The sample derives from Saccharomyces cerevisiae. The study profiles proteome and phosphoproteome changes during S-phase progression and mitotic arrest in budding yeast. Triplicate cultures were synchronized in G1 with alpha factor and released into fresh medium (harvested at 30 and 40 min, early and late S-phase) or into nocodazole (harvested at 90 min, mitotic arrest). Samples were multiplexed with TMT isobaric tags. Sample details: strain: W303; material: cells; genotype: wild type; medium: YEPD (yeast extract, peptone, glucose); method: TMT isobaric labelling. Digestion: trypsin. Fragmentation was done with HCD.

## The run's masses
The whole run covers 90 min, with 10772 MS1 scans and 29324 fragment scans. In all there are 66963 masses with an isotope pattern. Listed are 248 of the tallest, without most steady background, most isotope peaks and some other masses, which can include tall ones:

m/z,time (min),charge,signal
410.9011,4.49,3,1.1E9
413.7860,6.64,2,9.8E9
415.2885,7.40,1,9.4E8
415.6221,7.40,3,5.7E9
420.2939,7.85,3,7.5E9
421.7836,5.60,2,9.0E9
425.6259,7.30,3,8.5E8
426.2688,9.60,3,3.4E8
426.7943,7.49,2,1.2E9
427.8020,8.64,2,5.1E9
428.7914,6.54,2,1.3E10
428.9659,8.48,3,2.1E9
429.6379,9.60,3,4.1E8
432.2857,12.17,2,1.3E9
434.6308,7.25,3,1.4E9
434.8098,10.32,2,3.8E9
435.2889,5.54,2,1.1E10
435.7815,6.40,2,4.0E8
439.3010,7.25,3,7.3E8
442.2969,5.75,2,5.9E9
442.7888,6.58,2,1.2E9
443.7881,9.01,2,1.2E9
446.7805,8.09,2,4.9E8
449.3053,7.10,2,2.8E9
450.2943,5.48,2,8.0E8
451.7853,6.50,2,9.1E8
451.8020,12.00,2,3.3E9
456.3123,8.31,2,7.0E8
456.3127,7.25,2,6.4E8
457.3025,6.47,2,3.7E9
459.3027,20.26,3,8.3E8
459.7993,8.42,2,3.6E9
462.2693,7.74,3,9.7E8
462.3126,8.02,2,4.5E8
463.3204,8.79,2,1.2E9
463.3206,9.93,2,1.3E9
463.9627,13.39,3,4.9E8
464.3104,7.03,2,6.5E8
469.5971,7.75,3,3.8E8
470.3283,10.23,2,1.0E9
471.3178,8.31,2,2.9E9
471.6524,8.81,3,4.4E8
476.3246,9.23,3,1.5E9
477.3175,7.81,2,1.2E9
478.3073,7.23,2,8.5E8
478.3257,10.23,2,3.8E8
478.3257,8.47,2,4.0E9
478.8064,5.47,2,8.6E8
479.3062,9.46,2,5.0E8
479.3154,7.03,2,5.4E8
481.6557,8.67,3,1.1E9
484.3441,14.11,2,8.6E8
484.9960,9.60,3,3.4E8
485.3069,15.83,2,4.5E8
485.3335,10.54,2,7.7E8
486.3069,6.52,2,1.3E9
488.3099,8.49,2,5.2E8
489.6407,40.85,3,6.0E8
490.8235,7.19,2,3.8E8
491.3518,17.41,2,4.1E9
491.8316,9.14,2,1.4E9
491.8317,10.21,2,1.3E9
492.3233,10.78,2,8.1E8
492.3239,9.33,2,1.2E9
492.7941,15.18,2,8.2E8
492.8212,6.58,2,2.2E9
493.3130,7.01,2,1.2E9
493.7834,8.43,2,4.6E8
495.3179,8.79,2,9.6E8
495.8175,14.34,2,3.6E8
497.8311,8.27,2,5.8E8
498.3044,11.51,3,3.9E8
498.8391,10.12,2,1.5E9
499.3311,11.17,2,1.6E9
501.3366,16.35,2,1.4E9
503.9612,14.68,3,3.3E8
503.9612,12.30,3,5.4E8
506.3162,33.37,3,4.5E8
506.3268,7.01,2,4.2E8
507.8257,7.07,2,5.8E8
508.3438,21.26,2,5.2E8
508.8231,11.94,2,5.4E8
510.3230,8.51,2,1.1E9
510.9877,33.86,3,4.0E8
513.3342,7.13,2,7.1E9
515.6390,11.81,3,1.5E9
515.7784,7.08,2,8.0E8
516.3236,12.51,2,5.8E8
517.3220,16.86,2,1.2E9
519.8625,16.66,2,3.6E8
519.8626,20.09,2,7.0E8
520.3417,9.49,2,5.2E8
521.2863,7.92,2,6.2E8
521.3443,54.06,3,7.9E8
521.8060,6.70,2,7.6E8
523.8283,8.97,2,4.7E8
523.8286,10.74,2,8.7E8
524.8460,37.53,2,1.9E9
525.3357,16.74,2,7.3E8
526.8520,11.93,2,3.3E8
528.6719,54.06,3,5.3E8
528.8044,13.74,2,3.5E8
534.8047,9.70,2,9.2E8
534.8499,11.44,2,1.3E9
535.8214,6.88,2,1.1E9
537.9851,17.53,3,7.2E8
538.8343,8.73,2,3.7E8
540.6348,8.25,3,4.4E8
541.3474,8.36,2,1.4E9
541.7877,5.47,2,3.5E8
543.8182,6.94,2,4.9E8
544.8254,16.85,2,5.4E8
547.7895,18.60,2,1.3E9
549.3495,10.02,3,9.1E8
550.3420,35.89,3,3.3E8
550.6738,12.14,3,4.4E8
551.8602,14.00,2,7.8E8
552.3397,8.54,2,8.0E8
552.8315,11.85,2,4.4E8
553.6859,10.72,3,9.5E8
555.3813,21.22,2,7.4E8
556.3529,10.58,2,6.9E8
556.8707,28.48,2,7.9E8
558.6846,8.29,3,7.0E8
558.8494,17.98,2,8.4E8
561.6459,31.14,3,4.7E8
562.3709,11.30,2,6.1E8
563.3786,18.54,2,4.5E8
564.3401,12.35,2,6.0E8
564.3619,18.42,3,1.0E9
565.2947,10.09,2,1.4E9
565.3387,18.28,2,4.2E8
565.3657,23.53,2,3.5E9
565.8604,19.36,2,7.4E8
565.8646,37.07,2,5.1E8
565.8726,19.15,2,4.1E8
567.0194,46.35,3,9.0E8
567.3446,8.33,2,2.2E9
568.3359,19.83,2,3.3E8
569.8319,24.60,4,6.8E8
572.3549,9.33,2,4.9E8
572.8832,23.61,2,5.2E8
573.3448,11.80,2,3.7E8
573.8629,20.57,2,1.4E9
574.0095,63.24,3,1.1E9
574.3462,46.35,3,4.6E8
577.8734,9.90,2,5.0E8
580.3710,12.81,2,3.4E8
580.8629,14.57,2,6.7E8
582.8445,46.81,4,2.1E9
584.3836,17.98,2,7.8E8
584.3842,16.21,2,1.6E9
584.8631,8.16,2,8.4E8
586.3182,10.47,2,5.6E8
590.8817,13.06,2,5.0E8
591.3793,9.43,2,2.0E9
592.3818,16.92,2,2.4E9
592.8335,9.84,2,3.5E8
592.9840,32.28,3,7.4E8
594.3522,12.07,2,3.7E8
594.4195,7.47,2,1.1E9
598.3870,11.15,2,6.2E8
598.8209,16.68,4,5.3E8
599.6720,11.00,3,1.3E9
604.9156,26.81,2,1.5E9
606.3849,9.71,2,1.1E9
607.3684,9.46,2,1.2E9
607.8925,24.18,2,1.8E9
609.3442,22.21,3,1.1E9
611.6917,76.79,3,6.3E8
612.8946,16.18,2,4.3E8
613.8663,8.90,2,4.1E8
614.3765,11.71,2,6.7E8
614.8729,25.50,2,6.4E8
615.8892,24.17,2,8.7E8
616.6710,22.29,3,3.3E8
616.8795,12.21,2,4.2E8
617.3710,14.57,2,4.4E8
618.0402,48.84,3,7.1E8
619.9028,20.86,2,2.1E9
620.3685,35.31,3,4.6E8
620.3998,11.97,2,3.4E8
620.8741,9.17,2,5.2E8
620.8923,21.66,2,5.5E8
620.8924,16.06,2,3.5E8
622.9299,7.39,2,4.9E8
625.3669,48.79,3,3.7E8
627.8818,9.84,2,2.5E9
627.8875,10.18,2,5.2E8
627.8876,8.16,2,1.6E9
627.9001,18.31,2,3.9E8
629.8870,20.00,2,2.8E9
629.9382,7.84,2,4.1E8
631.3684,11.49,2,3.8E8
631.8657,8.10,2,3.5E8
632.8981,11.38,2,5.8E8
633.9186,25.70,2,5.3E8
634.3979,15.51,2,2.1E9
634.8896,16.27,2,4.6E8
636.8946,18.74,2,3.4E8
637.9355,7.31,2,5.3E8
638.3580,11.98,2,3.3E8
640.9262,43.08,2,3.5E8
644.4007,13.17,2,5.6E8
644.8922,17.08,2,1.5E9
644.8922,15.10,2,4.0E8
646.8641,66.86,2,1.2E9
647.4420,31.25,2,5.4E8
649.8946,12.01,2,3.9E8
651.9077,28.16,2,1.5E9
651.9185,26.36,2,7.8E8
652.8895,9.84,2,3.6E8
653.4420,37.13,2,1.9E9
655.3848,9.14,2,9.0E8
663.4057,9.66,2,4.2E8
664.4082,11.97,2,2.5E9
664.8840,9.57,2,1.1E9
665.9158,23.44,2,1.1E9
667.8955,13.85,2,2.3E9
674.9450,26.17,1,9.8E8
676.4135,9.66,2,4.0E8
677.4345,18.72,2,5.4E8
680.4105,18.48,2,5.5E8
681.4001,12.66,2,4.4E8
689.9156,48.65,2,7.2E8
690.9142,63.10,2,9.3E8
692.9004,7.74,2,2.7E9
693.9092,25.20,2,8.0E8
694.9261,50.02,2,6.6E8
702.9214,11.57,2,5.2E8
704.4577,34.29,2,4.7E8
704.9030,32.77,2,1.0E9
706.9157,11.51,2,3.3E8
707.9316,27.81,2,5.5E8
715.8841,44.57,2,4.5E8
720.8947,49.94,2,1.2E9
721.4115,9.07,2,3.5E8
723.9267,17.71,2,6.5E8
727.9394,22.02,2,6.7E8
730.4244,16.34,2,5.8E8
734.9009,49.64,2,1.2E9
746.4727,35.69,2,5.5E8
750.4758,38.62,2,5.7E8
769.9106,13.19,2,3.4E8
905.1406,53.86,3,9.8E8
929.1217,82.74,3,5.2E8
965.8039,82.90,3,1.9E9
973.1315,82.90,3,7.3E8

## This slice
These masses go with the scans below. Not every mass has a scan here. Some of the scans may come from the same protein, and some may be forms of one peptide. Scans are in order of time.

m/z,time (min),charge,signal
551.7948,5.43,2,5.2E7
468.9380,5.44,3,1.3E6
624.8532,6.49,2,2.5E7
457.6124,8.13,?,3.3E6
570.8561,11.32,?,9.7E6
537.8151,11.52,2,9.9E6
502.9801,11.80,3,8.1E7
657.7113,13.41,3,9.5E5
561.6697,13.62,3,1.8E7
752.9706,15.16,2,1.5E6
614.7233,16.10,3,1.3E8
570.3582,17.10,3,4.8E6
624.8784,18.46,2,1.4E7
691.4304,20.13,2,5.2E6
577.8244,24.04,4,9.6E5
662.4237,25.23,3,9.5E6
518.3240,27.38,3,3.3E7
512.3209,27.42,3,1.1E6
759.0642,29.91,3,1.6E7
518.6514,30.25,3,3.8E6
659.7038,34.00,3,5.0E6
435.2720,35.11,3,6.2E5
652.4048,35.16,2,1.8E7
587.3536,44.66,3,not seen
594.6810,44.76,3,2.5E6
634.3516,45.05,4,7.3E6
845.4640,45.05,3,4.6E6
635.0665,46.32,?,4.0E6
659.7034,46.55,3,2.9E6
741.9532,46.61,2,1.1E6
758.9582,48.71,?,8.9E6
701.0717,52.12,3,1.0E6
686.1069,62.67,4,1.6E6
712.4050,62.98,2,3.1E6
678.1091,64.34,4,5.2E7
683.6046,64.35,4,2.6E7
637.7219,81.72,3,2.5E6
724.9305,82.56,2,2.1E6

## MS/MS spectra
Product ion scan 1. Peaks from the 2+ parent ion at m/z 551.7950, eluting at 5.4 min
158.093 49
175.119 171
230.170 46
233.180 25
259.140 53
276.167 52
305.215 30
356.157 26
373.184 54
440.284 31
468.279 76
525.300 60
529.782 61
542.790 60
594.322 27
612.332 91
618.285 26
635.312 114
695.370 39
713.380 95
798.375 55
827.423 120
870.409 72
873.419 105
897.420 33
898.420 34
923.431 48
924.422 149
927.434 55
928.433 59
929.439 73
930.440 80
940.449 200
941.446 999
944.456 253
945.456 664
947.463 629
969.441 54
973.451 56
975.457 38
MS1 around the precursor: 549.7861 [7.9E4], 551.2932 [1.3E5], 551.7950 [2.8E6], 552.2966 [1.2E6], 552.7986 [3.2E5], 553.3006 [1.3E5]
Top candidate: (+304.21)-YGSTNTR [0.99]
Protein: Multiprotein-bridging factor 1 (MBF1, O14467)
Fragment annotation: {"175.12": "y1 +R", "276.17": "y2 +T", "635.31": "y6", "468.28": "b1 +(+304.21)-Y", "525.30": "b2 +G", "612.33": "b3 +S", "713.38": "b4 +T", "827.42": "b5 +N", "158.09": "y1-NH3", "259.14": "y2-NH3", "373.18": "y3-NH3", "618.29": "y6-NH3", "594.32": "b3-H2O", "695.37": "b4-H2O", "440.28": "a1", "542.79": "precursor-H2O^2", "305.22": "intact tag"}

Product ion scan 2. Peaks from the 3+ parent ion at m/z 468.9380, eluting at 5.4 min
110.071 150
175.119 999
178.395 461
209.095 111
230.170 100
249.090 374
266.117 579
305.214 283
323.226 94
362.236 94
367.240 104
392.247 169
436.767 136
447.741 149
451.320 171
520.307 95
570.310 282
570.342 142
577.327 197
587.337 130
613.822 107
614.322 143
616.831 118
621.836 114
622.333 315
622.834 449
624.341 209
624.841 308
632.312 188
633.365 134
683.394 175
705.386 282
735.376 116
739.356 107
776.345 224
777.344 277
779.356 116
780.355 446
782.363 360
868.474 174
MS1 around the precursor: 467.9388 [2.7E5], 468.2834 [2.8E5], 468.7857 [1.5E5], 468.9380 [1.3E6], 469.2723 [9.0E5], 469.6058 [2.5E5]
Top candidate: (+304.21)-SQGQINAARR [0.90]
Protein: Multiprotein-bridging factor 1 (MBF1, O14467)
Fragment annotation: {"175.12": "y1 +R", "587.34": "y5", "392.25": "b1 +(+304.21)-S", "520.31": "b2 +Q", "577.33": "b3 +G", "705.39": "b4 +Q", "570.31": "y5-NH3", "683.39": "y6-NH3", "868.47": "y8-NH3", "305.21": "intact tag"}

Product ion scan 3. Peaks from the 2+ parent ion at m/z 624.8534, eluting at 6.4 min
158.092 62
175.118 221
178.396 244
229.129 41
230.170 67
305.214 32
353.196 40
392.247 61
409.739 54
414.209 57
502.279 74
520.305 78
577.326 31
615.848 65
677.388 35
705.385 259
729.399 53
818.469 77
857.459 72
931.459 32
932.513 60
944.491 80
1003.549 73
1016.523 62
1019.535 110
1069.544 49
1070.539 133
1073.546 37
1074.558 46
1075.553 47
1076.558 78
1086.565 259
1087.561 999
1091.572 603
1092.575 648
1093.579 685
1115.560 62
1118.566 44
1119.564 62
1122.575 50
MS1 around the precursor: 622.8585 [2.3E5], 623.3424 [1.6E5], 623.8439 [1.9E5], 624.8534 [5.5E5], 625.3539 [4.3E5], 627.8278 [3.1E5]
Relative to scan 2, the neutral mass is about 156.10 Da lighter. The peaks in common include scan 2's b1, b2, b3, b4 and y1.
Top candidate: (+304.21)-SQGQINAAR [0.99]
Protein: Multiprotein-bridging factor 1 (MBF1, O14467)
Fragment annotation: {"175.12": "y1 +R", "729.40": "y7", "857.46": "y8 +Q", "392.25": "b1 +(+304.21)-S", "520.31": "b2 +Q", "577.33": "b3 +G", "705.39": "b4 +Q", "818.47": "b5 +I", "932.51": "b6 +N", "1003.55": "b7 +A", "158.09": "y1-NH3", "229.13": "y2-NH3", "414.21": "y4-NH3", "677.39": "a4", "615.85": "precursor-H2O^2", "305.21": "intact tag"}

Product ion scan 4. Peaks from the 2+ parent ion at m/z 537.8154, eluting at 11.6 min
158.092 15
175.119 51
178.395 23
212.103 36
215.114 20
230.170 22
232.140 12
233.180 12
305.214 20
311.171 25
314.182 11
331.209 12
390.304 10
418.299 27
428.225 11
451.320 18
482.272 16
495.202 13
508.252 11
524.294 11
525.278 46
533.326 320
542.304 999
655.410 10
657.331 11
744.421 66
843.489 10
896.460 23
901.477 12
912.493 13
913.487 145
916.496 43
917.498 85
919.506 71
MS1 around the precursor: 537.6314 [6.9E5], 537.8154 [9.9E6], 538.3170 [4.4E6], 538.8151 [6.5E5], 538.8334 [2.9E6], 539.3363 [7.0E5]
Top candidate: (+304.21)-LDPNVGR [0.99]
Protein: Multiprotein-bridging factor 1 (MBF1, O14467)
Fragment annotation: {"175.12": "y1 +R", "232.14": "y2 +G", "331.21": "y3 +V", "542.30": "y5 +PN", "657.33": "y6 +D", "418.30": "b1 +(+304.21)-L", "533.33": "b2 +D", "744.42": "b4 +PN", "843.49": "b5 +V", "158.09": "y1-NH3", "215.11": "y2-NH3", "314.18": "y3-NH3", "428.23": "y4-NH3", "525.28": "y5-NH3", "390.30": "a1", "212.10": "internal PN", "311.17": "internal PNV", "305.21": "intact tag"}

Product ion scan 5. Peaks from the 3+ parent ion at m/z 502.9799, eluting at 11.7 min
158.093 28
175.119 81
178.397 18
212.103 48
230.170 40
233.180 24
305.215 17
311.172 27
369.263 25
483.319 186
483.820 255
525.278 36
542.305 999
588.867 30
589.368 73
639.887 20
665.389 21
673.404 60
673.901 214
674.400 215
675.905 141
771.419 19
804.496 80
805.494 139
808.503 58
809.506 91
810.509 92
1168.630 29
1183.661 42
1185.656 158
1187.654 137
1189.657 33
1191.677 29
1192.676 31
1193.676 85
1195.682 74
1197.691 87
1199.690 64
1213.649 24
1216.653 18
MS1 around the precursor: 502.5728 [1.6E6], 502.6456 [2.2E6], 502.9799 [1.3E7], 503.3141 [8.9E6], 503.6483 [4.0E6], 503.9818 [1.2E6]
Top candidate: (+304.21)-K(+304.21)LDPNVGR [0.95]
Protein: Multiprotein-bridging factor 1 (MBF1, O14467)
Fragment annotation: {"175.12": "y1 +R", "542.31": "y5", "369.26": "b1^2 +(+304.21)-K(+304.21)", "483.32": "b3^2 +LD", "588.87": "b5^2 +PN", "158.09": "y1-NH3", "525.28": "y5-NH3", "311.17": "internal PNV", "305.22": "intact tag"}

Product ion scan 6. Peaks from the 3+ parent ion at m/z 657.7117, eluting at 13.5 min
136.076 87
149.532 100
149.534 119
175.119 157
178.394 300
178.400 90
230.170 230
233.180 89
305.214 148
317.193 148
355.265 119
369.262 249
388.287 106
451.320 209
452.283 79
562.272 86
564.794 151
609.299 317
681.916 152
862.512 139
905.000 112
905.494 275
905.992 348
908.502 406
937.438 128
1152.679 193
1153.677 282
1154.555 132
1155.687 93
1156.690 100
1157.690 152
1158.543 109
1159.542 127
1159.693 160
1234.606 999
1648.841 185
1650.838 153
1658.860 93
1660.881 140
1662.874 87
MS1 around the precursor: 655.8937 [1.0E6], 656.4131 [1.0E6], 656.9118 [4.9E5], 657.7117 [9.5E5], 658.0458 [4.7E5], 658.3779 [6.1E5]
Top candidate: (+304.21)-K(+304.21)PTVVNDYEAAR [0.70]
Protein: Multiprotein-bridging factor 1 (MBF1, O14467), if the peptide is right
Fragment annotation: {"175.12": "y1 +R", "317.19": "y3 +AA", "609.30": "y5 +YE", "937.44": "y8 +VND", "1234.61": "y11 +PTV", "369.26": "b1^2 +(+304.21)-K(+304.21)", "681.92": "b7^2", "136.08": "Y immonium", "305.21": "intact tag"}

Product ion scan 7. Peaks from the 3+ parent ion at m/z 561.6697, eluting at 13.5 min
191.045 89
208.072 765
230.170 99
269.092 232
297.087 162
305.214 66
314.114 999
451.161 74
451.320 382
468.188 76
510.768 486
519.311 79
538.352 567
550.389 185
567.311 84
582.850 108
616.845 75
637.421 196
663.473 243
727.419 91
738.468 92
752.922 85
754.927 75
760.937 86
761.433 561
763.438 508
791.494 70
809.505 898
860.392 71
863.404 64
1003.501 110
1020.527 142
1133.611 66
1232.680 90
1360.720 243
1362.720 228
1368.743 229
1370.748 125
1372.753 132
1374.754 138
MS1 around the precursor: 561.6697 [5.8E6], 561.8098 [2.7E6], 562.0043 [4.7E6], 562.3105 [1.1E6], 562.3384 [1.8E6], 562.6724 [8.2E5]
Top candidate: (+304.21)-VDRETDIVK(+304.21) [0.98]
Protein: Multiprotein-bridging factor 1 (MBF1, O14467)
Fragment annotation: {"451.32": "y1 +K(+304.21)", "550.39": "y2 +V", "663.47": "y3 +I", "582.85": "y7^2", "519.31": "b2 +(+304.21)-VD", "1020.53": "b6", "510.77": "b6^2", "1133.61": "b7 +I", "567.31": "b7^2", "1232.68": "b8 +V", "616.85": "b8^2", "1003.50": "b6-NH3", "305.21": "intact tag"}

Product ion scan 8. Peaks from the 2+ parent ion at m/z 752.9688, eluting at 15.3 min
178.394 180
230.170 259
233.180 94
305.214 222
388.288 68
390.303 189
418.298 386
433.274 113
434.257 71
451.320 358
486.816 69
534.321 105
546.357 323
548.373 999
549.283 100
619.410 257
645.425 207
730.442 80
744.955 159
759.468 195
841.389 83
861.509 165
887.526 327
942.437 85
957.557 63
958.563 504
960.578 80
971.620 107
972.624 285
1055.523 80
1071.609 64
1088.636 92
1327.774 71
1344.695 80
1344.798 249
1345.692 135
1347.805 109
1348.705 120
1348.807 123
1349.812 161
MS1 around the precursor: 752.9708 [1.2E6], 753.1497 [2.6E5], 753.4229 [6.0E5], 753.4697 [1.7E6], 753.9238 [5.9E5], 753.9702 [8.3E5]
Top candidate: (+304.21)-QTPPVQVK(+304.21) [0.35]
Protein: Uncharacterized protein YBR197C (YBR197C, P38306), if the peptide is right
Fragment annotation: {"451.32": "y1 +K(+304.21)", "971.62": "y6", "433.27": "b1 +(+304.21)-Q", "534.32": "b2 +T", "305.21": "intact tag"}

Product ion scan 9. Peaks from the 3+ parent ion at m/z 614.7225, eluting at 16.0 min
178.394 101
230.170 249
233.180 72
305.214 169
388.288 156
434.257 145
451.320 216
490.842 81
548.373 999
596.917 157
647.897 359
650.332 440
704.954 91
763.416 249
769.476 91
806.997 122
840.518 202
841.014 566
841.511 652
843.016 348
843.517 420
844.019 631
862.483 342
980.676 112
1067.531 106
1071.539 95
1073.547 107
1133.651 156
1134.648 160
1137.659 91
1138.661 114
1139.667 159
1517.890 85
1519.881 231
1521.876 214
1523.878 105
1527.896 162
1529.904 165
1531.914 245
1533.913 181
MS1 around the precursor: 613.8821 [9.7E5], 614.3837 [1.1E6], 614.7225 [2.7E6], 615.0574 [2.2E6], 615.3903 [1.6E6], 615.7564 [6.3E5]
Top candidate: (+304.21)-ETDIVK(+304.21)PK(+304.21) [0.99]
Protein: Multiprotein-bridging factor 1 (MBF1, O14467)
Fragment annotation: {"451.32": "y1 +K(+304.21)", "548.37": "y2 +P", "980.68": "y3 +K(+304.21)", "490.84": "y3^2", "596.92": "y5^2 +IV", "704.95": "y7^2 +TD", "434.26": "b1 +(+304.21)-E", "650.33": "b3 +TD", "763.42": "b4 +I", "862.48": "b5 +V", "647.90": "b6^2 +K(+304.21)", "305.21": "intact tag"}

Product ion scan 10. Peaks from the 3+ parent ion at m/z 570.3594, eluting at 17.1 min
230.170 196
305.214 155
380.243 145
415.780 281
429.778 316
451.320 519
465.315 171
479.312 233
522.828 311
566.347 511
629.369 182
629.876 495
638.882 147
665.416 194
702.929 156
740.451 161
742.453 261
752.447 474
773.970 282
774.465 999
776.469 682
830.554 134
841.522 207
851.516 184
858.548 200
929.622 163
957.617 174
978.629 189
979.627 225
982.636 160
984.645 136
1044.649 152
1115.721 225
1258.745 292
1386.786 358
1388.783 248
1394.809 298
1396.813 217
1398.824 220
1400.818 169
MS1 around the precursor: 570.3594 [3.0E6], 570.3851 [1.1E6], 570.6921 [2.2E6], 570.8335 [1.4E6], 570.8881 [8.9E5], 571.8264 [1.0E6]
Top candidate: (+304.21)-RQGLVVSVDK(+304.21) [0.99]
Protein: Multiprotein-bridging factor 1 (MBF1, O14467)
Fragment annotation: {"451.32": "y1 +K(+304.21)", "566.35": "y2 +D", "665.42": "y3 +V", "752.45": "y4 +S", "851.52": "y5 +V", "380.24": "b4^2", "858.55": "b5 +V", "429.78": "b5^2", "957.62": "b6 +V", "479.31": "b6^2", "1044.65": "b7 +S", "522.83": "b7^2", "1258.75": "b9 +VD", "629.88": "b9^2", "629.37": "b3-NH3", "742.45": "b4-NH3", "841.52": "b5-NH3", "830.55": "a5", "929.62": "a6", "305.21": "intact tag"}

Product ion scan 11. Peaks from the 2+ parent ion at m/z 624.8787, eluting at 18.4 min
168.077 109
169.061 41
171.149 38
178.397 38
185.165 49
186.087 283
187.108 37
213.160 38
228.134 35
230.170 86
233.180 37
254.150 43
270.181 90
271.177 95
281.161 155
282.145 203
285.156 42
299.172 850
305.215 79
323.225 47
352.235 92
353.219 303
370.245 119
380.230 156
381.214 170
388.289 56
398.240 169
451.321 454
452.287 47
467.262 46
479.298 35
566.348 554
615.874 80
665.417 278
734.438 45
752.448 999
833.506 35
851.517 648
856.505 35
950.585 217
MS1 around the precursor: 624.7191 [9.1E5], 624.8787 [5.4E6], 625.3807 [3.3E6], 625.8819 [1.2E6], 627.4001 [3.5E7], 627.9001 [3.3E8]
Relative to scan 10, this peptide measures about 460.31 Da lighter. The peaks in common include that scan's y1, y2, y3, y4 and y5. Shifted by that mass: that scan's b5 to 398.24 (b4 here).
Top candidate: QGLVVSVDK(+304.21) [0.99]
Protein: Multiprotein-bridging factor 1 (MBF1, O14467)
Fragment annotation: {"451.32": "y1 +K(+304.21)", "566.35": "y2 +D", "665.42": "y3 +V", "752.45": "y4 +S", "851.52": "y5 +V", "950.59": "y6 +V", "186.09": "b2 +QG", "299.17": "b3 +L", "398.24": "b4 +V", "734.44": "y4-H2O", "833.51": "y5-H2O", "168.08": "b2-H2O", "169.06": "b2-NH3", "281.16": "b3-H2O", "282.15": "b3-NH3", "380.23": "b4-H2O", "381.21": "b4-NH3", "479.30": "b5-H2O", "271.18": "a3", "370.25": "a4", "615.87": "precursor-H2O^2", "185.17": "internal LV-CO", "187.11": "internal VS", "213.16": "internal LV", "270.18": "internal GLV", "305.22": "intact tag"}

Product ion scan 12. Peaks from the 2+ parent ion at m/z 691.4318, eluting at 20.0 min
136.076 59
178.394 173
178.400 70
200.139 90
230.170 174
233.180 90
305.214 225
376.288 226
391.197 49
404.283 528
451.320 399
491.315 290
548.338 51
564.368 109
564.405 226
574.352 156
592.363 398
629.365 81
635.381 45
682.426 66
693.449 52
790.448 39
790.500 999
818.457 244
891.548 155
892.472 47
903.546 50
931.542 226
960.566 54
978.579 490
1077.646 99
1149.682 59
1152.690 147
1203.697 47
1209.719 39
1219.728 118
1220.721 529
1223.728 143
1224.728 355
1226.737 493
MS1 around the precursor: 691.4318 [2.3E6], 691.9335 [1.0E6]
Top candidate: (+304.21)-VSTPELK(+304.21) [0.99]
Protein: Small nuclear ribonucleoprotein G (SMX2, P40204)
Fragment annotation: {"451.32": "y1 +K(+304.21)", "564.41": "y2 +L", "693.45": "y3 +E", "790.50": "y4 +P", "891.55": "y5 +T", "978.58": "y6 +S", "404.28": "b1 +(+304.21)-V", "491.32": "b2 +S", "592.36": "b3 +T", "818.46": "b5 +PE", "931.54": "b6 +L", "960.57": "y6-H2O", "574.35": "b3-H2O", "376.29": "a1", "564.37": "a3", "903.55": "a6", "682.43": "precursor-H2O^2", "305.21": "intact tag"}

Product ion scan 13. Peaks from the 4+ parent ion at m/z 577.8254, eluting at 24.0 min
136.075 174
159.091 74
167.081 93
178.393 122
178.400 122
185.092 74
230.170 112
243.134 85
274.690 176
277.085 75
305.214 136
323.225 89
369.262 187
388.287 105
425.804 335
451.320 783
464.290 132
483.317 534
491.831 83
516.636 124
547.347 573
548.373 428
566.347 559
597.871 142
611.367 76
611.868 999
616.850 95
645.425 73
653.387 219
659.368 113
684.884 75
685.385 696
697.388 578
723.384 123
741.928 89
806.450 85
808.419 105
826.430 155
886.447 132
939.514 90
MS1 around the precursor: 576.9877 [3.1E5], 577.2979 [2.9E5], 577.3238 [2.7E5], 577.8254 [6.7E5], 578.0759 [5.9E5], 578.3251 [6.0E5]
Top candidate: (+304.21)-K(+304.21)IDQEM(+15.99)LEMDK(+304.21) [0.99]
Protein: Protein EAP1 (EAP1, P36041)
Fragment annotation: {"451.32": "y1 +K(+304.21)", "566.35": "y2 +D", "697.39": "y3 +M", "826.43": "y4 +E", "939.51": "y5 +L", "369.26": "b1^2 +(+304.21)-K(+304.21)", "425.80": "b2^2 +I", "483.32": "b3^2 +D", "547.35": "b4^2 +Q", "611.87": "b5^2 +E", "685.39": "b6^2 +M(+15.99)", "741.93": "b7^2 +L", "806.45": "b8^2 +E", "808.42": "y4-H2O", "243.13": "internal LE", "277.09": "internal EM(+15.99)", "305.21": "intact tag"}

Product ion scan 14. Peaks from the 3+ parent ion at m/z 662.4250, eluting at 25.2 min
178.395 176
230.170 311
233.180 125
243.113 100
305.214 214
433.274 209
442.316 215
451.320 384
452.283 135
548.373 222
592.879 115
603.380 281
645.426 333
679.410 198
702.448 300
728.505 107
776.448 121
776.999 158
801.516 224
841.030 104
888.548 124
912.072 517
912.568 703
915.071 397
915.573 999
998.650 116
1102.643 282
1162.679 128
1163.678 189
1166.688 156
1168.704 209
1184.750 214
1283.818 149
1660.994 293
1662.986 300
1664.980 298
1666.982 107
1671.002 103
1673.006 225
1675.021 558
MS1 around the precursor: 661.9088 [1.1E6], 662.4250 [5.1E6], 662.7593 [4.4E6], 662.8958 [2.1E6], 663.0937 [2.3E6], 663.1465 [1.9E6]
Top candidate: (+304.21)-QGLVVSVDK(+304.21)K(+304.21) [0.99]
Protein: Multiprotein-bridging factor 1 (MBF1, O14467)
Fragment annotation: {"451.32": "y1 +K(+304.21)", "442.32": "y2^2 +K(+304.21)", "998.65": "y3 +D", "1184.75": "y5 +SV", "592.88": "y5^2", "1283.82": "y6 +V", "777.00": "y9^2 +GLV", "433.27": "b1 +(+304.21)-Q", "603.38": "b3 +GL", "702.45": "b4 +V", "801.52": "b5 +V", "888.55": "b6 +S", "1102.64": "b8 +VD", "305.21": "intact tag"}

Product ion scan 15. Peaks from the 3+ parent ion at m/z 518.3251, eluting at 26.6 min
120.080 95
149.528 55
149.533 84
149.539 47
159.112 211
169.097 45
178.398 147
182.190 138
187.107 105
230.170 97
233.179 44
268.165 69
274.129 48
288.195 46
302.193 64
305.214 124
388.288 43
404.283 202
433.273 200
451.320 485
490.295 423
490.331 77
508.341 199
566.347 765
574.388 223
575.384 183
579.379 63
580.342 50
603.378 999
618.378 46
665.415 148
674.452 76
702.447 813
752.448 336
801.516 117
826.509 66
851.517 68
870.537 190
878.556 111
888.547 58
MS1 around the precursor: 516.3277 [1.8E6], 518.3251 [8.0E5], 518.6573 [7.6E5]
Compared with scan 11, this peptide measures about 304.21 Da heavier. The peaks in common include scan 11's y1, y2, y3, y4 and y5. Moved by the same mass: scan 11's b2 to 490.30, b3 to 603.38, b4 to 702.45.
Top candidate: (+304.21)-QGLVVSVDK(+304.21) [0.99]
Protein: Multiprotein-bridging factor 1 (MBF1, O14467)
Fragment annotation: {"451.32": "y1 +K(+304.21)", "566.35": "y2 +D", "665.42": "y3 +V", "752.45": "y4 +S", "851.52": "y5 +V", "433.27": "b1 +(+304.21)-Q", "490.30": "b2 +G", "603.38": "b3 +L", "702.45": "b4 +V", "801.52": "b5 +V", "888.55": "b6 +S", "870.54": "b6-H2O", "575.38": "a3", "674.45": "a4", "159.11": "internal VS-CO", "169.10": "internal VS-H2O", "187.11": "internal VS", "305.21": "intact tag"}

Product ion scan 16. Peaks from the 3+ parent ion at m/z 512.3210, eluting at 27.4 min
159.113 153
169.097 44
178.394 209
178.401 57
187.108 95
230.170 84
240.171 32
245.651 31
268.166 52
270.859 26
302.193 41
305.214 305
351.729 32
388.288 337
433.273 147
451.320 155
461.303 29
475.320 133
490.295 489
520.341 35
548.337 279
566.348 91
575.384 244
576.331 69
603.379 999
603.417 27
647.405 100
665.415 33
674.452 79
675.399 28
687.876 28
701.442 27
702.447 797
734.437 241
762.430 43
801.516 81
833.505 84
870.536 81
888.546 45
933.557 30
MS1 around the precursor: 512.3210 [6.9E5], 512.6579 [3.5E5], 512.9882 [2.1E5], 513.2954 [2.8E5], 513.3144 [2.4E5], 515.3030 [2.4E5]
Against scan 15, this peptide measures about 18.01 Da lighter. Recurring here: that scan's b1, b2, b3, b4, b5, b6 and y1. Moved by the same mass: scan 15's y2 to 548.34, y3 to 647.41, y4 to 734.44, y5 to 833.51.
Top candidate: (+304.21)-QGLVVSVD(-18.01)K(+304.21) [0.55]; else (+304.21)-QGLVVS(-18.01)VDK(+304.21) [0.30]
Protein: Multiprotein-bridging factor 1 (MBF1, O14467)
Fragment annotation for the first candidate: {"451.32": "y1 +K(+304.21)", "548.34": "y2 +D(-18.01)", "647.41": "y3 +V", "734.44": "y4 +S", "833.51": "y5 +V", "433.27": "b1 +(+304.21)-Q", "490.30": "b2 +G", "603.38": "b3 +L", "702.45": "b4 +V", "801.52": "b5 +V", "888.55": "b6 +S", "870.54": "b6-H2O", "575.38": "a3", "674.45": "a4", "159.11": "internal VS-CO", "169.10": "internal VS-H2O", "187.11": "internal VS", "305.21": "intact tag"}

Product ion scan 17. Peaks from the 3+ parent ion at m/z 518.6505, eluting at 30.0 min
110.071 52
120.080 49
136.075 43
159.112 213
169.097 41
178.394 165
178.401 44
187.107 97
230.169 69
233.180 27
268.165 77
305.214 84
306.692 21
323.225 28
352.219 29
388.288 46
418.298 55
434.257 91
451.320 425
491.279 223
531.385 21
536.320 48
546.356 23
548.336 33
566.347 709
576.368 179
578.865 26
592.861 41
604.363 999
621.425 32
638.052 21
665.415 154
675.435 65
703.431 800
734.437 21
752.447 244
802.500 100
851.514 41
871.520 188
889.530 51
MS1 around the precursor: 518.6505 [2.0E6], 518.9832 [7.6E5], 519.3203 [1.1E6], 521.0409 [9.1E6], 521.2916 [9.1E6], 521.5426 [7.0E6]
Compared with scan 15, the neutral mass is about 0.98 Da heavier. Recurring here: that scan's y1, y2, y3, y4 and y5. Moved by the same mass: scan 15's b1 to 434.26, b2 to 491.28, b3 to 604.36, b4 to 703.43, b5 to 802.50.
Top candidate: (+304.21)-Q(+0.98)GLVVSVDK(+304.21) [0.99]
Protein: Multiprotein-bridging factor 1 (MBF1, O14467)
Fragment annotation: {"451.32": "y1 +K(+304.21)", "566.35": "y2 +D", "665.42": "y3 +V", "752.45": "y4 +S", "851.51": "y5 +V", "434.26": "b1 +(+304.21)-Q(+0.98)", "491.28": "b2 +G", "604.36": "b3 +L", "703.43": "b4 +V", "802.50": "b5 +V", "889.53": "b6 +S", "548.34": "y2-H2O", "734.44": "y4-H2O", "871.52": "b6-H2O", "576.37": "a3", "675.44": "a4", "159.11": "internal VS-CO", "169.10": "internal VS-H2O", "187.11": "internal VS", "305.21": "intact tag"}

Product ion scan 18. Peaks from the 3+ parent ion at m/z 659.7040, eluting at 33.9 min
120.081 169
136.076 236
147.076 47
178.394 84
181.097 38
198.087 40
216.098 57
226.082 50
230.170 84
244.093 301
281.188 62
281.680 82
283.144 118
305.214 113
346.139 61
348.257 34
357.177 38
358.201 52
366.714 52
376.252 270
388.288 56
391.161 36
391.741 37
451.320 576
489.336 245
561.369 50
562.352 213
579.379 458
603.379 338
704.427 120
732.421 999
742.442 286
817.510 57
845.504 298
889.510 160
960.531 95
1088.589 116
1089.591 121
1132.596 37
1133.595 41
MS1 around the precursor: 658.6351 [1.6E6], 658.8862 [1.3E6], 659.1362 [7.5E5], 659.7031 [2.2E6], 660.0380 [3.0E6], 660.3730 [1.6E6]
Top candidate: (+304.21)-ALNEIN(+0.98)QFYQK(+304.21) [0.95]
Protein: Alpha-S2-casein (CSN1S2, P02663, Bos taurus), a common contaminant
Fragment annotation: {"451.32": "y1 +K(+304.21)", "579.38": "y2 +Q", "742.44": "y3 +Y", "889.51": "y4 +F", "1132.60": "y6 +N(+0.98)Q", "376.25": "b1 +(+304.21)-A", "489.34": "b2 +L", "603.38": "b3 +N", "732.42": "b4 +E", "845.50": "b5 +I", "960.53": "b6 +N(+0.98)", "1088.59": "b7 +Q", "561.37": "y2-H2O", "562.35": "y2-NH3", "281.68": "y2-NH3^2", "348.26": "a1", "704.43": "a4", "817.51": "a5", "216.10": "internal NE-CO", "226.08": "internal NE-H2O", "244.09": "internal NE", "357.18": "internal LNE", "391.16": "internal N(+0.98)QF", "120.08": "F immonium", "136.08": "Y immonium", "305.21": "intact tag", "1089.59": "b7 13C", "1133.60": "y6 13C"}

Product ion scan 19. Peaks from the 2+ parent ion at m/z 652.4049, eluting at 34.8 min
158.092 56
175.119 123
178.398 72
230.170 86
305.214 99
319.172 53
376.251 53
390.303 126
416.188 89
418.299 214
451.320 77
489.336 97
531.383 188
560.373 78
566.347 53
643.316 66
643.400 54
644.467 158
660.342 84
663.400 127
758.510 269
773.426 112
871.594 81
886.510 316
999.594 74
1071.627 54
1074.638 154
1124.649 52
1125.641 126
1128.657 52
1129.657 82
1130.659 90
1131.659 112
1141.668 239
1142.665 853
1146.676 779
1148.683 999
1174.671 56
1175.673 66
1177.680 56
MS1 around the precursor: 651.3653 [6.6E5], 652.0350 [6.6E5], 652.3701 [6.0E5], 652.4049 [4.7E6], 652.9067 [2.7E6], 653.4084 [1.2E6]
Top candidate: (+304.21)-ILLNINGSR [0.99]
Protein: Small nuclear ribonucleoprotein G (SMX2, P40204)
Fragment annotation: {"175.12": "y1 +R", "319.17": "y3 +GS", "660.34": "y6 +NIN", "773.43": "y7 +L", "886.51": "y8 +L", "418.30": "b1 +(+304.21)-I", "531.38": "b2 +L", "644.47": "b3 +L", "758.51": "b4 +N", "871.59": "b5 +I", "158.09": "y1-NH3", "416.19": "y4-NH3", "643.32": "y6-NH3", "390.30": "a1", "643.40": "precursor-H2O^2", "305.21": "intact tag"}

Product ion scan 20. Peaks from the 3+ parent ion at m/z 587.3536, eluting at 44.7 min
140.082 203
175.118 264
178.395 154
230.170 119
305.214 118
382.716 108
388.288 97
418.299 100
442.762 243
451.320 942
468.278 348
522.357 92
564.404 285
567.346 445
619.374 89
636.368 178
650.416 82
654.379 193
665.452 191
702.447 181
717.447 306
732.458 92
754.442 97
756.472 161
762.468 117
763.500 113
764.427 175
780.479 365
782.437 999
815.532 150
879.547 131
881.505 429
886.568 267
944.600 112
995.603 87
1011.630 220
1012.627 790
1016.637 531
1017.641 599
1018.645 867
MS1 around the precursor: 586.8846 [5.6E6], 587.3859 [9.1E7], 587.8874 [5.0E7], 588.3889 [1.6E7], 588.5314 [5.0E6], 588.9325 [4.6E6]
Top candidate: (+304.21)-YVSQVVDTIK(+304.21) [0.99]
Protein: Uncharacterized protein YBR197C (YBR197C, P38306)
Fragment annotation: {"451.32": "y1 +K(+304.21)", "564.40": "y2 +I", "665.45": "y3 +T", "780.48": "y4 +D", "879.55": "y5 +V", "468.28": "b1 +(+304.21)-Y", "567.35": "b2 +V", "654.38": "b3 +S", "782.44": "b4 +Q", "881.51": "b5 +V", "762.47": "y4-H2O", "636.37": "b3-H2O", "764.43": "b4-H2O", "754.44": "a4", "305.21": "intact tag"}

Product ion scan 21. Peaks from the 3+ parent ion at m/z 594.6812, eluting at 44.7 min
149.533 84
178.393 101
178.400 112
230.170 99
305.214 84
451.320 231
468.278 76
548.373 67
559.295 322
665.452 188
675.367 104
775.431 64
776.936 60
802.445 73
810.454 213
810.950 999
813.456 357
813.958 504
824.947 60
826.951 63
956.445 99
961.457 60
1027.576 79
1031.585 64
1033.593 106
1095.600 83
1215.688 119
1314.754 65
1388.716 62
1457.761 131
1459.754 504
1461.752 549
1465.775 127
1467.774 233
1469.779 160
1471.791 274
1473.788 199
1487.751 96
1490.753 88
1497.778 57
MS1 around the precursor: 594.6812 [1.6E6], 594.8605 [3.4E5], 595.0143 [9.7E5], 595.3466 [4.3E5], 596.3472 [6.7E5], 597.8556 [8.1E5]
Top candidate: (+304.21)-YVSQVVDTIK(+304.21) + a sodium ion in place of a proton (+21.982 Da) (site open) [0.40]
Protein: Uncharacterized protein YBR197C (YBR197C, P38306), if the peptide is right
Fragment annotation: {"451.32": "y1 +K(+304.21)", "665.45": "y3 +TI", "1215.69": "y8", "1314.75": "y9 +V", "468.28": "b1 +(+304.21)-Y", "305.21": "intact tag"}

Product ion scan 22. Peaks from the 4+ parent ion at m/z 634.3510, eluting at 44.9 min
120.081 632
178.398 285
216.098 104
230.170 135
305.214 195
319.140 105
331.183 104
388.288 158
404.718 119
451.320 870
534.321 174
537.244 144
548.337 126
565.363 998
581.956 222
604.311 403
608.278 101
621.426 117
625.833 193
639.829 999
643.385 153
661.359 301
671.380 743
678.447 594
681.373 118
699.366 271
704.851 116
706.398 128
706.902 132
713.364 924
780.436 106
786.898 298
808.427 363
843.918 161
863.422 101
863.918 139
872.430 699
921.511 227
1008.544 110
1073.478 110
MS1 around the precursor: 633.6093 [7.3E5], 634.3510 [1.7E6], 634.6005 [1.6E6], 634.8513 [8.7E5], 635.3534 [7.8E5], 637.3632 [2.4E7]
Top candidate: (+304.21)-TQHPPNNNAFFNGLLNK(+304.21) [0.99]
Protein: Protein EAP1 (EAP1, P36041)
Fragment annotation: {"451.32": "y1 +K(+304.21)", "565.36": "y2 +N", "678.45": "y3 +L", "534.32": "b2 +(+304.21)-TQ", "671.38": "b3 +H", "604.31": "b8^2", "639.83": "b9^2 +A", "713.36": "b10^2 +F", "786.90": "b11^2 +F", "843.92": "b12^2 +N", "872.43": "b13^2 +G", "548.34": "y2-NH3", "704.85": "b10-NH3^2", "863.42": "b13-H2O^2", "863.92": "b13-NH3^2", "643.39": "a3", "319.14": "internal FNG", "537.24": "internal PPNNN", "608.28": "internal PPNNNA", "120.08": "F immonium", "305.21": "intact tag"}

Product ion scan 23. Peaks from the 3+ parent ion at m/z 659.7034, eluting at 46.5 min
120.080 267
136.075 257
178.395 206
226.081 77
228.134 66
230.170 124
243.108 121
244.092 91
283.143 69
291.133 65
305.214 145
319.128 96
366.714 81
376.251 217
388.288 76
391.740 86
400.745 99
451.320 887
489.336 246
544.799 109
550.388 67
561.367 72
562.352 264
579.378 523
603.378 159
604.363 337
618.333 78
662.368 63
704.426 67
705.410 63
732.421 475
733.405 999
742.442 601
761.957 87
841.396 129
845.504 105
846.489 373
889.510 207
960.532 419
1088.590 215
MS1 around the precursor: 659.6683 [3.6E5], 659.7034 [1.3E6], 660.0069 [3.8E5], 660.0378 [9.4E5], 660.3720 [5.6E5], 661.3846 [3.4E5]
Same precursor as scan 18, but 13 min later. Recurring here: that scan's b4, b5, b6, b7, y1, y2, y3 and y4.
Top candidate: (+304.21)-ALNEIN(+0.98)QFYQK(+304.21) [0.75]; else (+304.21)-ALN(+0.98)EINQFYQK(+304.21) [0.15]
Protein: Alpha-S2-casein (CSN1S2, P02663, Bos taurus), a common contaminant
Fragment annotation for the first candidate: {"451.32": "y1 +K(+304.21)", "579.38": "y2 +Q", "742.44": "y3 +Y", "889.51": "y4 +F", "376.25": "b1 +(+304.21)-A", "489.34": "b2 +L", "603.38": "b3 +N", "732.42": "b4 +E", "845.50": "b5 +I", "960.53": "b6 +N(+0.98)", "1088.59": "b7 +Q", "561.37": "y2-H2O", "562.35": "y2-NH3", "704.43": "a4", "226.08": "internal NE-H2O", "228.13": "internal LN", "244.09": "internal NE", "120.08": "F immonium", "136.08": "Y immonium", "305.21": "intact tag"}

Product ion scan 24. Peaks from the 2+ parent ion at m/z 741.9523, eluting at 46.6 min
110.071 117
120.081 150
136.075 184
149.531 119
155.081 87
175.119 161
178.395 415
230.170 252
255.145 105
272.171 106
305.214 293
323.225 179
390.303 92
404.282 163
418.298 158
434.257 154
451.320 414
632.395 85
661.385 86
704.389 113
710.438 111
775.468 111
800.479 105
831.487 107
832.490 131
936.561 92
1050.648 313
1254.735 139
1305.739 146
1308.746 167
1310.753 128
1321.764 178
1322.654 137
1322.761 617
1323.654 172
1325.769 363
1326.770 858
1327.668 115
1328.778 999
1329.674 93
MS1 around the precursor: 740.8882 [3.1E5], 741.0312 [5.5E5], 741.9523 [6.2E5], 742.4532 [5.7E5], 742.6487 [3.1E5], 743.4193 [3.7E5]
Top candidate: (+304.21)-EINLGPGILPR [0.90]
Protein: 2-oxoglutarate dehydrogenase, mitochondrial (KGD1, P20967)
Fragment annotation: {"175.12": "y1 +R", "272.17": "y2 +P", "936.56": "y9", "434.26": "b1 +(+304.21)-E", "661.39": "b3 +IN", "831.49": "b5 +LG", "255.15": "y2-NH3", "305.21": "intact tag"}

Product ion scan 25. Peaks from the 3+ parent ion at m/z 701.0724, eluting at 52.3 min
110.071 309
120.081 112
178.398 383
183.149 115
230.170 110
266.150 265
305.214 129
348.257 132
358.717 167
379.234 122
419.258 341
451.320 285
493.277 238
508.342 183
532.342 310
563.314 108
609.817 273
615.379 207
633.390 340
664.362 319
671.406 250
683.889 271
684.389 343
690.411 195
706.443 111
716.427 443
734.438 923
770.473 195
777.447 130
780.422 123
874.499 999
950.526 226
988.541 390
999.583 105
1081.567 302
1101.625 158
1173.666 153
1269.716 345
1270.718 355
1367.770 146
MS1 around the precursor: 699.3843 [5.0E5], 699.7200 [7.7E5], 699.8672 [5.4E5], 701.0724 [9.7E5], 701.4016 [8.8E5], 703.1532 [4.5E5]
Top candidate: (+304.21)-NLTTPPALNPLTTSISR isolated at M+1 [0.99]
Protein: Uncharacterized protein YBR197C (YBR197C, P38306)
Fragment annotation: {"563.31": "y5", "664.36": "y6 +T", "777.45": "y7 +L", "874.50": "y8 +P", "988.54": "y9 +N", "1101.63": "y10 +L", "1269.72": "y12 +PA", "683.89": "y13^2 +P", "419.26": "b1 +(+304.21)-N", "532.34": "b2 +L", "633.39": "b3 +T", "734.44": "b4 +T", "999.58": "b7 +PPA", "615.38": "b3-H2O", "716.43": "b4-H2O", "706.44": "a4", "266.15": "internal PPA", "379.23": "internal PPAL", "493.28": "internal PPALN", "305.21": "intact tag", "684.39": "y13^2 13C", "1270.72": "y12 13C"}

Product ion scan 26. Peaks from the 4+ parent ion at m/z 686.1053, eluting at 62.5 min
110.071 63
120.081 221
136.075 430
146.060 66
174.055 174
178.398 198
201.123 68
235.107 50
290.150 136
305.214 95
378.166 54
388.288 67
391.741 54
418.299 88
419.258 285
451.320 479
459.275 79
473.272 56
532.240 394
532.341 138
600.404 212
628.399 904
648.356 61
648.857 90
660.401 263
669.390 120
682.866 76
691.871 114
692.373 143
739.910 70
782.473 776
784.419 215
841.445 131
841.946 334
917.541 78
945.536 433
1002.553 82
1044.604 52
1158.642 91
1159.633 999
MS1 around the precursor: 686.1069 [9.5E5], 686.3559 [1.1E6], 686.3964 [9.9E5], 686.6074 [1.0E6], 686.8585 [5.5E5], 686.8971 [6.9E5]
Top candidate: (+304.21)-NLQLGGDVGHSIADFEDW(+31.99)K(+304.21) [0.85]
Protein: Protein EAP1 (EAP1, P36041)
Fragment annotation: {"451.32": "y1 +K(+304.21)", "669.39": "y2 +W(+31.99)", "784.42": "y3 +D", "419.26": "b1 +(+304.21)-N", "532.34": "b2 +L", "660.40": "b3 +Q", "1002.55": "b7", "1158.64": "b9 +VG", "648.36": "b10^2 +H", "691.87": "b11^2 +S", "841.45": "b14^2 +IAD", "682.87": "b11-H2O^2", "110.07": "H immonium", "120.08": "F immonium", "305.21": "intact tag", "648.86": "b10^2 13C", "692.37": "b11^2 13C"}

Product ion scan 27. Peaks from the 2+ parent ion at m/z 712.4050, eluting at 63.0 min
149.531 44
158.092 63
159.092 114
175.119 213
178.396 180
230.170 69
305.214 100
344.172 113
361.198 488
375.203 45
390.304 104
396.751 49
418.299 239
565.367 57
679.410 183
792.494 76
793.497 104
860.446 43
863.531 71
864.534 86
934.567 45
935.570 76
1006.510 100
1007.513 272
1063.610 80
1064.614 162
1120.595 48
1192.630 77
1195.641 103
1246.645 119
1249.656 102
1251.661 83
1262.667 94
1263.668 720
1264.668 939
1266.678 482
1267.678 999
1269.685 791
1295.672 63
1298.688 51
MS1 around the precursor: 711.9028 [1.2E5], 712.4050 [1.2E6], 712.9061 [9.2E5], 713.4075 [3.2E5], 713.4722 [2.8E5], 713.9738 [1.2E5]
Top candidate: (+304.21)-IFNLAAEWR [0.99]
Protein: 2-oxoglutarate dehydrogenase, mitochondrial (KGD1, P20967)
Fragment annotation: {"175.12": "y1 +R", "361.20": "y2 +W", "1006.51": "y8", "418.30": "b1 +(+304.21)-I", "565.37": "b2 +F", "679.41": "b3 +N", "792.49": "b4 +L", "863.53": "b5 +A", "934.57": "b6 +A", "1063.61": "b7 +E", "158.09": "y1-NH3", "344.17": "y2-NH3", "390.30": "a1", "375.20": "internal FNL", "159.09": "W immonium", "305.21": "intact tag"}

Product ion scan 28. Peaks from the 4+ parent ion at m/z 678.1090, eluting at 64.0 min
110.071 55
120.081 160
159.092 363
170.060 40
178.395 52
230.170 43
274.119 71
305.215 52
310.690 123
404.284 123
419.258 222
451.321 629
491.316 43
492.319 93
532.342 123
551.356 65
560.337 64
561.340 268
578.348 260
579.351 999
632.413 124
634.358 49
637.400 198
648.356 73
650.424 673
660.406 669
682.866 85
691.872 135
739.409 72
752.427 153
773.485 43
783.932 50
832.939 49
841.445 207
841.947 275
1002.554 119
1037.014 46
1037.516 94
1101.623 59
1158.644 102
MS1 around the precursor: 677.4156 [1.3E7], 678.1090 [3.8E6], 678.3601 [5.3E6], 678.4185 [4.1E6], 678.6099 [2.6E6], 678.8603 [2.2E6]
Against scan 26, the neutral mass is about 31.99 Da lighter. Recurring here: scan 26's b2, b3, b7, b9, b10^2, b11^2, b14^2 and y1. Shifted by that mass: that scan's y2 to 637.40, y3 to 752.43.
Top candidate: (+304.21)-NLQLGGDVGHSIADFEDWK(+304.21) [0.99]
Protein: Protein EAP1 (EAP1, P36041)
Fragment annotation: {"451.32": "y1 +K(+304.21)", "637.40": "y2 +W", "752.43": "y3 +D", "419.26": "b1 +(+304.21)-N", "532.34": "b2 +L", "660.41": "b3 +Q", "773.49": "b4 +L", "1002.55": "b7 +GGD", "1101.62": "b8 +V", "1158.64": "b9 +G", "648.36": "b10^2 +H", "691.87": "b11^2 +S", "783.93": "b13^2 +IA", "841.45": "b14^2 +D", "1037.01": "b17^2 +FED", "310.69": "y2-NH3^2", "682.87": "b11-H2O^2", "739.41": "b12-H2O^2", "832.94": "b14-NH3^2", "110.07": "H immonium", "120.08": "F immonium", "159.09": "W immonium", "305.22": "intact tag", "841.95": "b14^2 13C", "1037.52": "b17^2 13C"}

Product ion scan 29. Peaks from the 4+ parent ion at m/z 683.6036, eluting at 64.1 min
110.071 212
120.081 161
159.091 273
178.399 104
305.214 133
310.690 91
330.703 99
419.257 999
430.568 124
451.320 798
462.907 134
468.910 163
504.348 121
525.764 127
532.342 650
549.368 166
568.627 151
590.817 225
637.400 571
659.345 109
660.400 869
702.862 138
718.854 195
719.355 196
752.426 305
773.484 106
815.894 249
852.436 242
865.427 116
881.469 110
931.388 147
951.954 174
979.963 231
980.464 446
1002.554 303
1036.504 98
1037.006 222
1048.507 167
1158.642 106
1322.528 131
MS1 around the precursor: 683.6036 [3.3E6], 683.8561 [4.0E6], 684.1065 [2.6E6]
Against scan 28, the neutral mass is about 21.98 Da heavier. Shared peaks include that scan's b2, b3, b4, b7, b9, y1, y2 and y3. Shifted by that mass, divided by the ion's charge: that scan's b14^2 to 852.44.
Top candidate: (+304.21)-NLQLGGDVGHSIADFEDWK(+304.21), carrying a sodium ion in place of a proton (+21.982 Da) at an undetermined site [0.90]
Protein: Protein EAP1 (EAP1, P36041)
Fragment annotation: {"451.32": "y1 +K(+304.21)", "637.40": "y2 +W", "752.43": "y3 +D", "881.47": "y4 +E", "718.85": "y9^2", "815.89": "y11^2 +GH", "865.43": "y12^2 +V", "979.96": "y15^2 +GGD", "1036.50": "y16^2 +L", "419.26": "b1 +(+304.21)-N", "532.34": "b2 +L", "660.40": "b3 +Q", "773.48": "b4 +L", "1002.55": "b7 +GGD", "1158.64": "b9 +VG", "852.44": "b14^2", "310.69": "y2-NH3^2", "504.35": "a2", "110.07": "H immonium", "120.08": "F immonium", "159.09": "W immonium", "305.21": "intact tag", "719.36": "y9^2 13C", "980.46": "y15^2 13C", "1037.01": "y16^2 13C"}

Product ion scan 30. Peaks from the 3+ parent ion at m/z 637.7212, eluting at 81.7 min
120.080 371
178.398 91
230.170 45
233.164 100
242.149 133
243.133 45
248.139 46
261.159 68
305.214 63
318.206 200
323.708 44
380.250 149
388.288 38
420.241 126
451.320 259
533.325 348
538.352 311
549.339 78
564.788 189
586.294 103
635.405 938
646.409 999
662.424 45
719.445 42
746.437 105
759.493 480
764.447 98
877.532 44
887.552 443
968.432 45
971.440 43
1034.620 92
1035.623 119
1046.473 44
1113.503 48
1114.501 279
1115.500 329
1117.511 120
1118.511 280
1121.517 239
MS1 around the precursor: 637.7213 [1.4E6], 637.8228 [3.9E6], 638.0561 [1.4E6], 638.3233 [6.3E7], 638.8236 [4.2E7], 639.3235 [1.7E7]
Top candidate: (+304.21)-DILIQFLEPSK(+304.21) [0.99]
Protein: Endosomal/vacuolar adapter protein YPT35 (YPT35, P38815)
Fragment annotation: {"451.32": "y1 +K(+304.21)", "538.35": "y2 +S", "635.41": "y3 +P", "318.21": "y3^2", "764.45": "y4 +E", "877.53": "y5 +L", "420.24": "b1 +(+304.21)-D", "533.33": "b2 +I", "646.41": "b3 +L", "759.49": "b4 +I", "887.55": "b5 +Q", "1034.62": "b6 +F", "746.44": "y4-H2O", "233.16": "internal FL-CO", "242.15": "internal IQ", "243.13": "internal LE", "261.16": "internal FL", "120.08": "F immonium", "305.21": "intact tag", "1035.62": "b6 13C"}

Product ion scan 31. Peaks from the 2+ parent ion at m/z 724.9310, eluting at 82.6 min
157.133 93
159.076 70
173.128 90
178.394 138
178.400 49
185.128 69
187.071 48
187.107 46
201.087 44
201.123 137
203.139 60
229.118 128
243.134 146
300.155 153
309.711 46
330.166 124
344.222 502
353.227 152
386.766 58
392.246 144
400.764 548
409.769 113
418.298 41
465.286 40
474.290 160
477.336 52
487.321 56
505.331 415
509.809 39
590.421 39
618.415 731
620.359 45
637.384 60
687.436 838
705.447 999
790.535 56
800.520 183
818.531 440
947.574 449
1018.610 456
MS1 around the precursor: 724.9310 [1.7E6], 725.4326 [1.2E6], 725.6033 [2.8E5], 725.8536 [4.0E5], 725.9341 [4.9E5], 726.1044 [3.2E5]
Top candidate: (+304.21)-SIISLEALDAI [0.99]
Protein: Small nuclear ribonucleoprotein G (SMX2, P40204)
Fragment annotation: {"203.14": "y2 +AI", "392.25": "b1 +(+304.21)-S", "505.33": "b2 +I", "618.42": "b3 +I", "705.45": "b4 +S", "818.53": "b5 +L", "947.57": "b6 +E", "1018.61": "b7 +A", "185.13": "y2-H2O", "300.16": "y3-H2O", "487.32": "b2-H2O", "687.44": "b4-H2O", "800.52": "b5-H2O", "477.34": "a2", "590.42": "a3", "790.54": "a5", "159.08": "internal DA-CO", "173.13": "internal IS-CO", "187.07": "internal DA", "201.09": "internal EA", "201.12": "internal IS", "229.12": "internal LD", "243.13": "internal LE", "330.17": "internal SLE"}

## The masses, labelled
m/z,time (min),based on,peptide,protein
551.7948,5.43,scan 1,(+304.21)-YGSTNTR,MBF1
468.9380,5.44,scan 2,(+304.21)-SQGQINAARR,MBF1
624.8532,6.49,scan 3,(+304.21)-SQGQINAAR,MBF1
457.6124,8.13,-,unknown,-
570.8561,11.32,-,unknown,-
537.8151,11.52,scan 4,(+304.21)-LDPNVGR,MBF1
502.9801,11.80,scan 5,(+304.21)-K(+304.21)LDPNVGR,MBF1
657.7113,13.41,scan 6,(+304.21)-K(+304.21)PTVVNDYEAAR (uncertain),"MBF1, if the peptide is right"
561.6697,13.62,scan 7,(+304.21)-VDRETDIVK(+304.21),MBF1
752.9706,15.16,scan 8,(+304.21)-QTPPVQVK(+304.21) (only a guess),"YBR197C, if the peptide is right"
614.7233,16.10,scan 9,(+304.21)-ETDIVK(+304.21)PK(+304.21),MBF1
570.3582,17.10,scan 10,(+304.21)-RQGLVVSVDK(+304.21),MBF1
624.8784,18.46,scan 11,QGLVVSVDK(+304.21),MBF1
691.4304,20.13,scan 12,(+304.21)-VSTPELK(+304.21),SMX2
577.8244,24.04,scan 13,(+304.21)-K(+304.21)IDQEM(+15.99)LEMDK(+304.21),EAP1
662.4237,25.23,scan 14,(+304.21)-QGLVVSVDK(+304.21)K(+304.21),MBF1
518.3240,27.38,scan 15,(+304.21)-QGLVVSVDK(+304.21),MBF1
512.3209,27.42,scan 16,(+304.21)-QGLVVSVD(-18.01)K(+304.21) (site uncertain),MBF1
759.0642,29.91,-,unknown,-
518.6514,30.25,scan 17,(+304.21)-Q(+0.98)GLVVSVDK(+304.21),MBF1
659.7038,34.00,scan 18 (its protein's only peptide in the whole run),(+304.21)-ALNEIN(+0.98)QFYQK(+304.21),"CSN1S2 of Bos taurus, a contaminant (rests on one peptide)"
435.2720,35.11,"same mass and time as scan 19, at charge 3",(+304.21)-ILLNINGSR,SMX2
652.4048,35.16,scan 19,(+304.21)-ILLNINGSR,SMX2
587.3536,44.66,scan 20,(+304.21)-YVSQVVDTIK(+304.21),YBR197C
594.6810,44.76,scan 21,(+304.21)-YVSQVVDTIK(+304.21) with a sodium ion in place of a proton (+21.982 Da); the site is not settled (only a guess),"YBR197C, if the peptide is right"
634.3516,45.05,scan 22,(+304.21)-TQHPPNNNAFFNGLLNK(+304.21),EAP1
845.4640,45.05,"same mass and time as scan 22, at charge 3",(+304.21)-TQHPPNNNAFFNGLLNK(+304.21),EAP1
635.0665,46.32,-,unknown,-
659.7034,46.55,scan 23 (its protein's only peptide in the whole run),(+304.21)-ALNEIN(+0.98)QFYQK(+304.21) (site uncertain),"CSN1S2 of Bos taurus, a contaminant (rests on one peptide)"
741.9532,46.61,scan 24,(+304.21)-EINLGPGILPR,KGD1
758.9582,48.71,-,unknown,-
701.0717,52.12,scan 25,(+304.21)-NLTTPPALNPLTTSISR isolated at M+1,YBR197C
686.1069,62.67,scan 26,(+304.21)-NLQLGGDVGHSIADFEDW(+31.99)K(+304.21),EAP1
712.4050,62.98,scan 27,(+304.21)-IFNLAAEWR,KGD1
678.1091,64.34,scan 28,(+304.21)-NLQLGGDVGHSIADFEDWK(+304.21),EAP1
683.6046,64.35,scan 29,"(+304.21)-NLQLGGDVGHSIADFEDWK(+304.21) plus a sodium ion in place of a proton (+21.982 Da), site not determined",EAP1
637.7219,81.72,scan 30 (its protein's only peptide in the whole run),(+304.21)-DILIQFLEPSK(+304.21),YPT35 (rests on one peptide)
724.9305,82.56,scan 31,(+304.21)-SIISLEALDAI,SMX2

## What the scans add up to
- Scans 1, 2, 3, 4, 5, 7, 9, 10, 11, 14, 15, 16 and 17: 10 peptides of Multiprotein-bridging factor 1 (MBF1, O14467). These scans cover residues 28-54 and 65-83 of its 151 residues. Scan 6 may belong here too.
- Scans 12, 19 and 31: 3 peptides of Small nuclear ribonucleoprotein G (SMX2, P40204). These scans cover residues 2-8, 15-23 and 67-77 of its 77 residues.
- Scans 13, 22, 26, 28 and 29: 3 peptides of Protein EAP1 (EAP1, P36041). These scans cover residues 206-235 and 428-444 of its 632 residues.
- Scans 20 and 25: 2 peptides of Uncharacterized protein YBR197C (YBR197C, P38306). These scans cover residues 66-82 and 203-212 of its 217 residues. Scans 8 and 21 may belong here too.
- Scans 24 and 27: 2 peptides of 2-oxoglutarate dehydrogenase, mitochondrial (KGD1, P20967). These scans cover residues 176-186 and 481-489 of its 1014 residues.